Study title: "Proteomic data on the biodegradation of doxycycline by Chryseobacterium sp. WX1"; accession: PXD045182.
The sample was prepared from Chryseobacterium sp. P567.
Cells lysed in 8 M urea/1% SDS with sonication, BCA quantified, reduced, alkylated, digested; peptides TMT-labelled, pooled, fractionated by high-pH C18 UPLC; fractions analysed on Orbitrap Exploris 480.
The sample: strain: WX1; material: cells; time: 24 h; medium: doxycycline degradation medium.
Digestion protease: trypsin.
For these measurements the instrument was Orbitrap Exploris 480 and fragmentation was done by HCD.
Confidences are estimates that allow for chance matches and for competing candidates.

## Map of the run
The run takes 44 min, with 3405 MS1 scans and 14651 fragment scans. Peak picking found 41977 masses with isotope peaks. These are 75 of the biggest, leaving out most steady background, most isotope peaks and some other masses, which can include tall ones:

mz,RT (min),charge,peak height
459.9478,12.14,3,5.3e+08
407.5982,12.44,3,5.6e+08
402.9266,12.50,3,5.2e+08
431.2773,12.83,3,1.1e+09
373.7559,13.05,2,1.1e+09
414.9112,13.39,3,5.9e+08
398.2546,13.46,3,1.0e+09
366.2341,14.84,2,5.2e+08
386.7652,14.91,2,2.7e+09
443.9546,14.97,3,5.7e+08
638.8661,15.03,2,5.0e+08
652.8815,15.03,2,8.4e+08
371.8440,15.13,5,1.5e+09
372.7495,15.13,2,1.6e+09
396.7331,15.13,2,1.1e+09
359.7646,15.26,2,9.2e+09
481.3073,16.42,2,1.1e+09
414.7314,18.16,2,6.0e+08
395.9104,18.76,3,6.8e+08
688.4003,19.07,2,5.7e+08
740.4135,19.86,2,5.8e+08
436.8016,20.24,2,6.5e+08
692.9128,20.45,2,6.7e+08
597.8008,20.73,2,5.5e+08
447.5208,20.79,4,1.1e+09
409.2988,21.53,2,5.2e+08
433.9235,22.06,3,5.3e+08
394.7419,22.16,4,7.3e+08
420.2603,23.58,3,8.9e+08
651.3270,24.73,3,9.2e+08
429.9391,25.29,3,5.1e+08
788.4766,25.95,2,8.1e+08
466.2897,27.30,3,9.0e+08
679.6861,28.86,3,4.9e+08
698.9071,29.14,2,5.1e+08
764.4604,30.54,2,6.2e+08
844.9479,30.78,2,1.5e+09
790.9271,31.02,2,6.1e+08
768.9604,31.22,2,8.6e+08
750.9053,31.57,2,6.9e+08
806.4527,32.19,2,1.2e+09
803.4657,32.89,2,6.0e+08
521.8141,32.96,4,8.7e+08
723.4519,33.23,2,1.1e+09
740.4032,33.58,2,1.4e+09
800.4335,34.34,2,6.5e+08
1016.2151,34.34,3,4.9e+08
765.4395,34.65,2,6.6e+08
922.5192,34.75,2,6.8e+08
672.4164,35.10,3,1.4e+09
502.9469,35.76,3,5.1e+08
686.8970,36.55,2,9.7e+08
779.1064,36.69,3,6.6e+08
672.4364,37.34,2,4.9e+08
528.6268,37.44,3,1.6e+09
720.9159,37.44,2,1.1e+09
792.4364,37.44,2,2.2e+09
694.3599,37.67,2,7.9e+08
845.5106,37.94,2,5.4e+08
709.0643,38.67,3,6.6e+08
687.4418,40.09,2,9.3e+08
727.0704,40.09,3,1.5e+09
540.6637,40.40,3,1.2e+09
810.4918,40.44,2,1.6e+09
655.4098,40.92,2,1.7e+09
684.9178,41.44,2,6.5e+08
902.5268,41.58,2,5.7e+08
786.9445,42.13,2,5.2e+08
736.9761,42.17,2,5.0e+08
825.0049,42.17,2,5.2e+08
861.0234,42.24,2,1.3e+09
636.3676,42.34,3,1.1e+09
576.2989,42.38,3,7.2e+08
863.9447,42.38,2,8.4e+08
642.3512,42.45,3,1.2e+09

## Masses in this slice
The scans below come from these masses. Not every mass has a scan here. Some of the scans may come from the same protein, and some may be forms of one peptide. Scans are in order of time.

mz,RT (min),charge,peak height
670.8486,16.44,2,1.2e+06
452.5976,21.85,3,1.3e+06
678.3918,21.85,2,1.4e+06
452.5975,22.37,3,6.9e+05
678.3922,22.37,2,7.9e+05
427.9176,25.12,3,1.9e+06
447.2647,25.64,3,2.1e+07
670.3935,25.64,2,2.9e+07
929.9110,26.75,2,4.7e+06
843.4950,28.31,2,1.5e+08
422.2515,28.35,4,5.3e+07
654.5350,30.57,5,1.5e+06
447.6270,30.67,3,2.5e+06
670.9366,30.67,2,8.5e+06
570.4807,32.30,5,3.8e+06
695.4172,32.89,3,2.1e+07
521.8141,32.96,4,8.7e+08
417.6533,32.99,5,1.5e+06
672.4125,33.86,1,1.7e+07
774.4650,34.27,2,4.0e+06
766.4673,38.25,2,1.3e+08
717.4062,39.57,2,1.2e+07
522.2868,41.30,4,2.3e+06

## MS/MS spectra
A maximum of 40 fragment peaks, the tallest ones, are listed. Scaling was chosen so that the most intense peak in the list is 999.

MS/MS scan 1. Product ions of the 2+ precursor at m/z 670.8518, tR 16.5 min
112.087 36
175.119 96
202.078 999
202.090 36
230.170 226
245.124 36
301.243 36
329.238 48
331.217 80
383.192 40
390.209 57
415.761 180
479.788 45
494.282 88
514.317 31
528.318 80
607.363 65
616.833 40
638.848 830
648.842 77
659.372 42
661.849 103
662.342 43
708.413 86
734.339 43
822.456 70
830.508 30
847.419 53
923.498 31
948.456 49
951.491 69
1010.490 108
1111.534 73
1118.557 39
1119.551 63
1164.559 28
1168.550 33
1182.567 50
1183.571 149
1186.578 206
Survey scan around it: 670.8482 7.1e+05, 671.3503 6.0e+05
Assigned peaks: y1 +R (175.119), y3 +QS (390.209), y6 +TNE (734.339), y7 +L (847.419), y8 +Y (1010.490), b1 +[TMT6plex]-T (331.217), b2 +Y (494.282), b3 +L (607.363), b4 +T (708.413), b5 +N (822.456), b6 +E (951.491), y2-NH3 (245.124), a6 (923.498), p-H2O(2+) (661.849), p-NH3(2+) (662.342), imm(R-NH3) (112.087), whole tag (230.170)
Candidates, best first:
- [TMT6plex]-TYLTNEQSR (99%)

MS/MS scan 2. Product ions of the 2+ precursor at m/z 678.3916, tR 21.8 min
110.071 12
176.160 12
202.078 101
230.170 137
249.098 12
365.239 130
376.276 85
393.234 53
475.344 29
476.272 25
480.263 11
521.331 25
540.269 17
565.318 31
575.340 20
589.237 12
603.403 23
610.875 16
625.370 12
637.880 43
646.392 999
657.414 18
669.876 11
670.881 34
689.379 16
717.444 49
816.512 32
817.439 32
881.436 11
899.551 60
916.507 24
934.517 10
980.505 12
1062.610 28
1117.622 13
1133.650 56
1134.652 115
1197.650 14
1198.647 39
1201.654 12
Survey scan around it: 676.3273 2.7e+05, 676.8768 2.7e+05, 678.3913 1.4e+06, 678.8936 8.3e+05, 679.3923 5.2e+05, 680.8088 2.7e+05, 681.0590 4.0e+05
Assigned peaks: y1 +K[TMT6plex] (376.276), y2 +V (475.344), y3 +Q (603.403), y4 +N (717.444), y5 +V (816.512), b1 +[TMT6plex]-Y (393.234), b2 +M[Oxidation] (540.269), b5 +VNQ (881.436), b6 +V (980.505), y6-CH4SO (899.551), b2-CH4SO (476.272), b3-CH4SO (575.340), b4-CH4SO (689.379), b5-CH4SO (817.439), b6-CH4SO (916.507), a1 (365.239), p-CH4SO(2+) (646.392), p-NH3(2+) (669.876), whole tag (230.170)
Candidates, best first:
- [TMT6plex]-YM[Oxidation]VNQVK[TMT6plex] (99%)

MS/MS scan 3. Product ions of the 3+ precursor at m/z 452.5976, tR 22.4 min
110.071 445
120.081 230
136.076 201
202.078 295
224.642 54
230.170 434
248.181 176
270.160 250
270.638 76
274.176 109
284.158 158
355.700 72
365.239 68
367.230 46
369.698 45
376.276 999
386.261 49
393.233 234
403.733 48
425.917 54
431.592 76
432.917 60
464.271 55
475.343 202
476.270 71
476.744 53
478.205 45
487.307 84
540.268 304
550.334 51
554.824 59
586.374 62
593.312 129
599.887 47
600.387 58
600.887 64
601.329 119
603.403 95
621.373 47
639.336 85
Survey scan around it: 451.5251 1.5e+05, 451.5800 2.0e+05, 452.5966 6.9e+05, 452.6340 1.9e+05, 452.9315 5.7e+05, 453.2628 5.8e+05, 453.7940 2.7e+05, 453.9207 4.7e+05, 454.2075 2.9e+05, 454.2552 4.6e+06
The same neutral mass as scan 2, in a different charge state. Shared peaks include scan 2's b1, b2, y1, y2 and y3.
Assigned peaks: y1 +K[TMT6plex] (376.276), y2 +V (475.343), y3 +Q (603.403), b1 +[TMT6plex]-Y (393.233), b2 +M[Oxidation] (540.268), b3 +V (639.336), y3-NH3 (586.374), b2-CH4SO (476.270), a1 (365.239), imm(Y) (136.076), whole tag (230.170)
Candidates, best first:
- [TMT6plex]-YM[Oxidation]VNQVK[TMT6plex] (99%)

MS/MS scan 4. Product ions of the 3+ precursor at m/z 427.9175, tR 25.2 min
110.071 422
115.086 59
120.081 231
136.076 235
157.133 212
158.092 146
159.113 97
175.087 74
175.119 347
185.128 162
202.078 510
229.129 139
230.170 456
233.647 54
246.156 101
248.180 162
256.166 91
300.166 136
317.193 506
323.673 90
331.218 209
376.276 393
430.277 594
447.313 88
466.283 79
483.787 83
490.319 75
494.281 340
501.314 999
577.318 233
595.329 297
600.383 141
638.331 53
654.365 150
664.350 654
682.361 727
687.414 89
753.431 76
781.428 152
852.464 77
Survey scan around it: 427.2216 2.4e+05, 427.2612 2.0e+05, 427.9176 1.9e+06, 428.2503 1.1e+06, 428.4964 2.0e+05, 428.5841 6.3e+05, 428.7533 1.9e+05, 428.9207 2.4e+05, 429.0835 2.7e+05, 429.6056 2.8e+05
Assigned peaks: y1 +R (175.119), y2 +A (246.156), y3 +A (317.193), y4 +L (430.277), y5 +A (501.314), y6 +V (600.383), y7 +S (687.414), b1 +[TMT6plex]-T (331.218), b2 +Y (494.281), b3 +T (595.329), b4 +S (682.361), b5 +V (781.428), b6 +A (852.464), y1-NH3 (158.092), y2-NH3 (229.129), y3-NH3 (300.166), b3-H2O (577.318), b4-H2O (664.350), a2 (466.283), a4 (654.365), a5 (753.431), internal-AL-CO (157.133), internal-AL (185.128), internal-ALA (256.166), imm(Y) (136.076), whole tag (230.170)
Candidates, best first:
- [TMT6plex]-TYTSVALAAR (99%)

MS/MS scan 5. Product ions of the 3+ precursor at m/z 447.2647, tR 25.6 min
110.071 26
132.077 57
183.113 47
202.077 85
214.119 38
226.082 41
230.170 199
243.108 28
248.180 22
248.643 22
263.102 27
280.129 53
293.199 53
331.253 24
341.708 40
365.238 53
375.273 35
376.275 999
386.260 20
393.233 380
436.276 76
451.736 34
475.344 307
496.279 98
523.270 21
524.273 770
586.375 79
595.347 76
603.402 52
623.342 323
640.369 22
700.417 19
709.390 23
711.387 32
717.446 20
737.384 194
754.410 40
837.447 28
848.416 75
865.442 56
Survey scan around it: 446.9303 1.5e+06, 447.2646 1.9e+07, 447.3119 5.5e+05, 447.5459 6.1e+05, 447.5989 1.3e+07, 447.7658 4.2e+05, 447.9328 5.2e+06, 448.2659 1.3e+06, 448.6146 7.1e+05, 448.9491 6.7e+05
Relative to scan 2, the neutral mass is about 16.00 Da lighter. Recurring here: that scan's b1, y1, y2, y3 and y4. Moved by the same mass: scan 2's b2 to 524.273, b5 to 865.442.
Assigned peaks: y1 +K[TMT6plex] (376.275), y2 +V (475.344), y3 +Q (603.402), y4 +N (717.446), b1 +[TMT6plex]-Y (393.233), b2 +M (524.273), b3 +V (623.342), b4 +N (737.384), b5 +Q (865.442), y3-NH3 (586.375), y4-NH3 (700.417), b5-NH3 (848.416), a1 (365.238), a2 (496.279), a3 (595.347), a4 (709.390), a5 (837.447), internal-VN (214.119), internal-NQ (243.108), whole tag (230.170)
Candidates, best first:
- [TMT6plex]-YMVNQVK[TMT6plex] (99%)

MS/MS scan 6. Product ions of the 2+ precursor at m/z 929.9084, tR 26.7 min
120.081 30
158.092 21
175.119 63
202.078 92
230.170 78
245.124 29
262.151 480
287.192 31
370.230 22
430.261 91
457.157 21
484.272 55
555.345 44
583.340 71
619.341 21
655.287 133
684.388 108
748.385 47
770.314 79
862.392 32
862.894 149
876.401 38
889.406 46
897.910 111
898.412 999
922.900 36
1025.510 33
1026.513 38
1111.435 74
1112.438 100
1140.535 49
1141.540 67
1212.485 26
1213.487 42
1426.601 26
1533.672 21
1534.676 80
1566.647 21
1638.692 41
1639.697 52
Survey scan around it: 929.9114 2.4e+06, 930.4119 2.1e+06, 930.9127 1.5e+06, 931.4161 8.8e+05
Assigned peaks: y1 +R (175.119), y2 +S (262.151), y5 +FMD (655.287), y6 +D (770.314), y9 +PED (1111.435), y10 +T (1212.485), b1 +[TMT6plex]-G (287.192), b5 (748.385), y1-NH3 (158.092), y2-NH3 (245.124), b2-CH4SO (370.230), b3-CH4SO (484.272), b4-CH4SO (583.340), b5-CH4SO (684.388), b8-CH4SO (1025.510), b9-CH4SO (1140.535), b12-CH4SO (1533.672), p-CH4SO(2+) (897.910), internal-PEDD (457.157), imm(F) (120.081), whole tag (230.170), b8-CH4SO isotope (1026.513), y9 isotope (1112.438), b9-CH4SO isotope (1141.540)
Candidates, best first:
- [TMT6plex]-GM[Oxidation]NVTPEDDFMDSR (99%)

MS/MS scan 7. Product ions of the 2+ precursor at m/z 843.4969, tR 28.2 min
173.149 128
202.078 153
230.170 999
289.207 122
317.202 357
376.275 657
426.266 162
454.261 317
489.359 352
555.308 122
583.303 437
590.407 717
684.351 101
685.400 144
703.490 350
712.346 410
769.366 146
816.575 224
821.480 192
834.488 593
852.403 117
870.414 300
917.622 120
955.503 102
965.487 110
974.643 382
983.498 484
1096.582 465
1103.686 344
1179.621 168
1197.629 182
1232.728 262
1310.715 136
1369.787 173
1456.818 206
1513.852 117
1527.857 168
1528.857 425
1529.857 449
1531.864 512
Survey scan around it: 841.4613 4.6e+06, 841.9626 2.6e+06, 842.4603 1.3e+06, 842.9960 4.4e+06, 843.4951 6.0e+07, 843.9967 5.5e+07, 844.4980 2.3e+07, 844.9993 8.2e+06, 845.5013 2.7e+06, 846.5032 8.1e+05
Assigned peaks: y1 +K[TMT6plex] (376.275), y2 +L (489.359), y3 +T (590.407), y4 +I (703.490), y5 +L (816.575), y6 +T (917.622), y7 +G (974.643), y8 +E (1103.686), y9 +E (1232.728), y10 +H (1369.787), y10(2+) (685.400), b1 +[TMT6plex]-S (317.202), b2 +H (454.261), b3 +E (583.303), b4 +E (712.346), b5 +G (769.366), b6 +T (870.414), b7 +L (983.498), b8 +I (1096.582), b9 +T (1197.629), b10 +L (1310.715), b6-H2O (852.403), b7-H2O (965.487), b9-H2O (1179.621), a1 (289.207), a2 (426.266), a3 (555.308), a4 (684.351), a7 (955.503), p-H2O(2+) (834.488), whole tag (230.170)
Candidates, best first:
- [TMT6plex]-SHEEGTLITLK[TMT6plex] (99%)

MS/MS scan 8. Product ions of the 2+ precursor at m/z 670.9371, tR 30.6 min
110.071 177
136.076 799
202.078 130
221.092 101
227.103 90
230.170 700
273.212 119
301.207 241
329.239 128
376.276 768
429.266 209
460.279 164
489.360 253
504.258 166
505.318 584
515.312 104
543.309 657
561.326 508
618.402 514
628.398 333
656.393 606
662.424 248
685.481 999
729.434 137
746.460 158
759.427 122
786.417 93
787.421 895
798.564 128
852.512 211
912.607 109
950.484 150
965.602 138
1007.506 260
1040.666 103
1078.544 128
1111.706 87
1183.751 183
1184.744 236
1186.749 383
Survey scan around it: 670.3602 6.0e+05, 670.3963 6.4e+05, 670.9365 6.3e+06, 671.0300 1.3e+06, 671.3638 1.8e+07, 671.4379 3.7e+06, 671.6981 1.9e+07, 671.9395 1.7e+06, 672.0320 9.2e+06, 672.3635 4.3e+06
Assigned peaks: y1 +K[TMT6plex] (376.276), y2 +I (489.360), y4 +PV (685.481), y5 +L (798.564), y6 +N (912.607), y7 +Q (1040.666), b1 +[TMT6plex]-A (301.207), b2 +Q (429.266), b3 +N (543.309), b4 +L (656.393), b6 +PV (852.512), b7 +I (965.602), a1 (273.212), a3 (515.312), a4 (628.398), p-NH3(2+) (662.424), whole tag (230.170)
Candidates, best first:
- [TMT6plex]-AQNLPVIK[TMT6plex] (99%)

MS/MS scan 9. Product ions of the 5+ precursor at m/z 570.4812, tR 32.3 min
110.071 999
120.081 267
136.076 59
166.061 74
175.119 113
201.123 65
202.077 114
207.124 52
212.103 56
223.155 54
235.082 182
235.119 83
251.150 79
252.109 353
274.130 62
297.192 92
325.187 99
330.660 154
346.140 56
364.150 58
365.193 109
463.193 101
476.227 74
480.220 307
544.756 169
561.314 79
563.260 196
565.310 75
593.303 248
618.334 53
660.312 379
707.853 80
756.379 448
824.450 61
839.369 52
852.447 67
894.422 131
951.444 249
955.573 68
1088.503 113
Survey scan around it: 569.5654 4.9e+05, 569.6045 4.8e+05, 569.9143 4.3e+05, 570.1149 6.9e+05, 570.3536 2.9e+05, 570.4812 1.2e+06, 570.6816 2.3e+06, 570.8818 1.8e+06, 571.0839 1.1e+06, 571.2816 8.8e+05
Assigned peaks: y1 +R (175.119), y5 (563.260), y6 +P (660.312), y6(2+) (330.660), y8 +PH (894.422), y9 +G (951.444), y9(2+) (476.227), y10 +H (1088.503), y10(2+) (544.756), y14(2+) (707.853), y15(2+) +P (756.379), b2 +NH (252.109), b3 +I (365.193), b4 +D (480.220), b5 +L (593.303), b7 +MD (839.369), b2-NH3 (235.082), b4-NH3 (463.193), a5 (565.310), internal-HP-CO (207.124), internal-PGG (212.103), internal-HI-CO (223.155), internal-HP (235.119), internal-HI (251.150), internal-PGGI (325.187), internal-DFT-H2O (346.140), internal-DFT (364.150), internal-PGGIVH (561.314), imm(H) (110.071), imm(F) (120.081)
Candidates, best first:
- NHIDLMDFTLHPGGIVHGPHPGAMER (99%)

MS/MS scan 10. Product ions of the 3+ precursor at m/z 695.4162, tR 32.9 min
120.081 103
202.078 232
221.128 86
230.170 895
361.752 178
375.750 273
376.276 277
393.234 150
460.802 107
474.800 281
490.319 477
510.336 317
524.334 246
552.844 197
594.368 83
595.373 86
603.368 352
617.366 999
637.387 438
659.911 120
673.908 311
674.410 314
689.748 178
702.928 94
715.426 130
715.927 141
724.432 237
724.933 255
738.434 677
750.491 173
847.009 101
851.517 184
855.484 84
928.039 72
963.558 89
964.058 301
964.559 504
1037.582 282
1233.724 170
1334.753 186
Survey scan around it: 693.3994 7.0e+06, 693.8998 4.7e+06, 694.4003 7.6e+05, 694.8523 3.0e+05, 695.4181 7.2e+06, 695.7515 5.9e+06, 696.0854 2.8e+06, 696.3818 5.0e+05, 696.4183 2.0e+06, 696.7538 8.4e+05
Assigned peaks: y1 +K[TMT6plex] (376.276), y2 +N (490.319), y3 +F (637.387), y4 +T (738.434), y5 +I (851.517), y7 +GE (1037.582), y10 +PTV (1334.753), b1 +[TMT6plex]-Y (393.234), b2 +K[TMT6plex] (750.491), b2(2+) (375.750), b4(2+) +PT (474.800), b5(2+) +V (524.334), b6(2+) +G (552.844), b7 +E (1233.724), b7(2+) (617.366), b8(2+) +I (673.908), b9(2+) +T (724.432), b9-H2O(2+) (715.426), p-NH3(3+) (689.748), imm(F) (120.081), whole tag (230.170), b8(2+) isotope (674.410), b9-H2O(2+) isotope (715.927), b9(2+) isotope (724.933)
Candidates, best first:
- [TMT6plex]-YK[TMT6plex]PTVGEITFNK[TMT6plex] (99%)

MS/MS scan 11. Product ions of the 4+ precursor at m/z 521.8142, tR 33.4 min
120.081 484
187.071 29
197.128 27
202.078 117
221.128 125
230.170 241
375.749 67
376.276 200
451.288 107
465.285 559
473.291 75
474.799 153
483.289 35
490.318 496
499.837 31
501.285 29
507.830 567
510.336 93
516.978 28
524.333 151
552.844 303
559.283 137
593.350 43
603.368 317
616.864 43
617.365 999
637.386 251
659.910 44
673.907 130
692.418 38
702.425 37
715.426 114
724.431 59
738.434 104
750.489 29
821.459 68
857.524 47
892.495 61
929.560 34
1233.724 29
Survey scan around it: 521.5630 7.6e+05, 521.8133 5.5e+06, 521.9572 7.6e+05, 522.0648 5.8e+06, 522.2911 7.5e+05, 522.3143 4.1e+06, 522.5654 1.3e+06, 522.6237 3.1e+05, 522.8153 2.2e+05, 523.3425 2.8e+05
The same neutral mass as scan 10, at another charge. Recurring here: scan 10's b7, b7(2+), b8(2+), b9(2+), y1, y2, y3 and y4.
Assigned peaks: y1 +K[TMT6plex] (376.276), y2 +N (490.318), y3 +F (637.386), y4 +T (738.434), b2 +[TMT6plex]-YK[TMT6plex] (750.489), b2(2+) (375.749), b4(2+) +PT (474.799), b5(2+) +V (524.333), b6(2+) +G (552.844), b7 +E (1233.724), b7(2+) (617.365), b8(2+) +I (673.907), b9(2+) +T (724.431), y2-NH3 (473.291), b9-H2O(2+) (715.426), internal-GE (187.071), imm(F) (120.081), whole tag (230.170)
Candidates, best first:
- [TMT6plex]-YK[TMT6plex]PTVGEITFNK[TMT6plex] (99%)

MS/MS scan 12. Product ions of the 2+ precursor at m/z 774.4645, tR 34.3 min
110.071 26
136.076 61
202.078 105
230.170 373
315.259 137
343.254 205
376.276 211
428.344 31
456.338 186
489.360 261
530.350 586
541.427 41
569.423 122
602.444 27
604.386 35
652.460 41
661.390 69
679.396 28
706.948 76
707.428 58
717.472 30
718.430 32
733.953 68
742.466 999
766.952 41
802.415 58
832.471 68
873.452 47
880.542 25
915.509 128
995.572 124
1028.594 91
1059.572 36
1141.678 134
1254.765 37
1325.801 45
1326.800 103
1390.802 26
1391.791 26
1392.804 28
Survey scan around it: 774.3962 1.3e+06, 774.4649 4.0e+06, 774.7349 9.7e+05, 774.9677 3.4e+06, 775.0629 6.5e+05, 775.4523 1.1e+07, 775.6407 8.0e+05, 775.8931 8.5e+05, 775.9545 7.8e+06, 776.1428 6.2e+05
Assigned peaks: y1 +K[TMT6plex] (376.276), y2 +L (489.360), y3 +D (604.386), y4 +N (718.430), y5 +N (832.471), b1 +[TMT6plex]-I (343.254), b2 +L (456.338), b3 +L (569.423), b7 (1059.572), y6-CH4SO (915.509), y7-CH4SO (1028.594), y8-CH4SO (1141.678), b4-CH4SO (652.460), b6-CH4SO (880.542), b7-CH4SO (995.572), a1 (315.259), a2 (428.344), a3 (541.427), p-CH4SO(2+) (742.466), whole tag (230.170)
Candidates, best first:
- [TMT6plex]-ILLM[Oxidation]NNDLK[TMT6plex] (99%)

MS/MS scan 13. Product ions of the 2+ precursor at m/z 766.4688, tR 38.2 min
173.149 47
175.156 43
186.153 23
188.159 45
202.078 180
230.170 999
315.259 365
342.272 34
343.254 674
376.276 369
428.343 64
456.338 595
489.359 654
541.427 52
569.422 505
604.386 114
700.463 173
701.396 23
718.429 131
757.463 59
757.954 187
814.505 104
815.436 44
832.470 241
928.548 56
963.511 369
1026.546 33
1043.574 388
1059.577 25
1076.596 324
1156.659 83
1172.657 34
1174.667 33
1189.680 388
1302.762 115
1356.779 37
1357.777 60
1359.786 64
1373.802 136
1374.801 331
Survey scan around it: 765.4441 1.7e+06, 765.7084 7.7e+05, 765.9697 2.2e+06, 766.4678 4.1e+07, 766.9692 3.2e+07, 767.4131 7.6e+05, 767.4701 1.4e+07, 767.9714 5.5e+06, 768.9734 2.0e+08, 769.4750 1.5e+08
Against scan 12, the neutral mass is about 15.99 Da lighter. Shared peaks include that scan's b1, b2, b3, y1, y2, y3, y4 and y5. Moved by the same mass: scan 12's b7 to 1043.574.
Assigned peaks: y1 +K[TMT6plex] (376.276), y2 +L (489.359), y3 +D (604.386), y4 +N (718.429), y5 +N (832.470), y6 +M (963.511), y7 +L (1076.596), y8 +L (1189.680), b1 +[TMT6plex]-I (343.254), b2 +L (456.338), b3 +L (569.422), b4 +M (700.463), b5 +N (814.505), b6 +N (928.548), b7 +D (1043.574), b8 +L (1156.659), y4-NH3 (701.396), y7-NH3 (1059.577), y8-NH3 (1172.657), b7-NH3 (1026.546), a1 (315.259), a2 (428.343), a3 (541.427), p-H2O(2+) (757.463), p-NH3(2+) (757.954), whole tag (230.170)
Candidates, best first:
- [TMT6plex]-ILLMNNDLK[TMT6plex] (99%)

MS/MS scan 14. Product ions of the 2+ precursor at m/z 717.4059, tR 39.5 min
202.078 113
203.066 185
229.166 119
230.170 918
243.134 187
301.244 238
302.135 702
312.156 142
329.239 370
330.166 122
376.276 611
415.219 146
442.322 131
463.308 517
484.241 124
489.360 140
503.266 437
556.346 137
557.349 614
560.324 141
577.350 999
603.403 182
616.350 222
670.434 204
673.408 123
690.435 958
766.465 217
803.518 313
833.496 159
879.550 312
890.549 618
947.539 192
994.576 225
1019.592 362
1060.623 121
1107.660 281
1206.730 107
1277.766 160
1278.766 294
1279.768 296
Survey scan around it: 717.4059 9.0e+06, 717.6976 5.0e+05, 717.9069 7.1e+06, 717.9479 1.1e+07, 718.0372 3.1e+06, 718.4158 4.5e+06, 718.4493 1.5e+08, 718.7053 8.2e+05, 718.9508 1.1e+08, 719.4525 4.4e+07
Assigned peaks: y1 +K[TMT6plex] (376.276), y2 +S (463.308), y3 +N (577.350), y4 +L (690.435), y5 +L (803.518), y6 +S (890.549), y7 +E (1019.592), b2 +SD (203.066), b3 +V (302.135), b4 +L (415.219), y3-NH3 (560.324), y4-NH3 (673.408), internal-LE (243.134), internal-LES-H2O (312.156), internal-LES (330.166), whole tag (230.170)
Candidates, best first:
- SDVLESLLNSK[TMT6plex] (99%)

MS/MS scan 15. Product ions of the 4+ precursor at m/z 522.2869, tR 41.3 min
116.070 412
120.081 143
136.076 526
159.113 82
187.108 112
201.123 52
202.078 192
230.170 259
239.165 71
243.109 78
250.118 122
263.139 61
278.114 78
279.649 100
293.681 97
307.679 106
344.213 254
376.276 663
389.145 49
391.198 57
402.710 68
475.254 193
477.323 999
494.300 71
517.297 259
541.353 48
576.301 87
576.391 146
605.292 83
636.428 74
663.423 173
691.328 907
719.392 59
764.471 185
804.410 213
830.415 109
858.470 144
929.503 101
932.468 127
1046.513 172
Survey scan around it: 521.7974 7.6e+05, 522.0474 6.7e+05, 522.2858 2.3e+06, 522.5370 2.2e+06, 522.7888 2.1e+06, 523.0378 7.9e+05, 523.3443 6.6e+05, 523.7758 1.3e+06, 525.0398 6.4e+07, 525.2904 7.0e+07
Assigned peaks: -
Candidates, best first: no peptide assigned

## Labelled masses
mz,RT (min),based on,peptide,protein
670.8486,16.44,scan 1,[TMT6plex]-TYLTNEQSR,M13 family peptidase (A0A411DQR6)
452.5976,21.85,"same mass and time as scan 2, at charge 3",[TMT6plex]-YM[Oxidation]VNQVK[TMT6plex],M13 family peptidase (A0A411DQR6)
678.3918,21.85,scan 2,[TMT6plex]-YM[Oxidation]VNQVK[TMT6plex],M13 family peptidase (A0A411DQR6)
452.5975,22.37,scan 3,[TMT6plex]-YM[Oxidation]VNQVK[TMT6plex],M13 family peptidase (A0A411DQR6)
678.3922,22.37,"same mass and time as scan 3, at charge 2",[TMT6plex]-YM[Oxidation]VNQVK[TMT6plex],M13 family peptidase (A0A411DQR6)
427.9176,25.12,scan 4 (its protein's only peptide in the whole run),[TMT6plex]-TYTSVALAAR,PhoH-like protein (A0A1Z3W0U7) (rests on one peptide)
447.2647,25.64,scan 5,[TMT6plex]-YMVNQVK[TMT6plex],M13 family peptidase (A0A411DQR6)
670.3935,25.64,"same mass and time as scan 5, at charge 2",[TMT6plex]-YMVNQVK[TMT6plex],M13 family peptidase (A0A411DQR6)
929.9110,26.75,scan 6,[TMT6plex]-GM[Oxidation]NVTPEDDFMDSR,"Homogentisate 1,2-dioxygenase (A0A0N0ZU84)"
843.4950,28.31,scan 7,[TMT6plex]-SHEEGTLITLK[TMT6plex],Type VI secretion system needle protein Hcp (A0A411DN77)
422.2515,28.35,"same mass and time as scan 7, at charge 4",[TMT6plex]-SHEEGTLITLK[TMT6plex],Type VI secretion system needle protein Hcp (A0A411DN77)
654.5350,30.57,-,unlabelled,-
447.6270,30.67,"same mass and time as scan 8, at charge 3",[TMT6plex]-AQNLPVIK[TMT6plex],a variant or close relative of M13 family peptidase (A0A411DQR6)
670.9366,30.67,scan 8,[TMT6plex]-AQNLPVIK[TMT6plex],a variant or close relative of M13 family peptidase (A0A411DQR6)
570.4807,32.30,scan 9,NHIDLMDFTLHPGGIVHGPHPGAMER,"Homogentisate 1,2-dioxygenase (A0A0N0ZU84)"
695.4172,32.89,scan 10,[TMT6plex]-YK[TMT6plex]PTVGEITFNK[TMT6plex],Type VI secretion system needle protein Hcp (A0A411DN77)
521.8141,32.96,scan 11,[TMT6plex]-YK[TMT6plex]PTVGEITFNK[TMT6plex],Type VI secretion system needle protein Hcp (A0A411DN77)
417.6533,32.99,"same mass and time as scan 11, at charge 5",[TMT6plex]-YK[TMT6plex]PTVGEITFNK[TMT6plex],Type VI secretion system needle protein Hcp (A0A411DN77)
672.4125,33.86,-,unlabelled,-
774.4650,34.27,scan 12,[TMT6plex]-ILLM[Oxidation]NNDLK[TMT6plex],"Homogentisate 1,2-dioxygenase (A0A0N0ZU84)"
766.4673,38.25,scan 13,[TMT6plex]-ILLMNNDLK[TMT6plex],"Homogentisate 1,2-dioxygenase (A0A0N0ZU84)"
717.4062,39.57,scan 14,SDVLESLLNSK[TMT6plex],a variant or close relative of Type VI secretion system needle protein Hcp (A0A411DN77)
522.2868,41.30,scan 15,unlabelled,-

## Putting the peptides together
- Scans 1, 2, 3, 5 and 8: 3 peptides of M13 family peptidase (EU348_16580, A0A411DQR6, Chryseobacterium indologenes) or of its close relatives.
- Scans 6, 9, 12 and 13: 3 peptides of Homogentisate 1,2-dioxygenase (AOB46_15965, A0A0N0ZU84, Chryseobacterium indologenes). These scans cover residues 77-90, 92-100 and 318-343 of its 395 residues.
- Scans 7, 10, 11 and 14: 3 peptides of Type VI secretion system needle protein Hcp (EU348_11755, A0A411DN77, Chryseobacterium indologenes) or of its close relatives.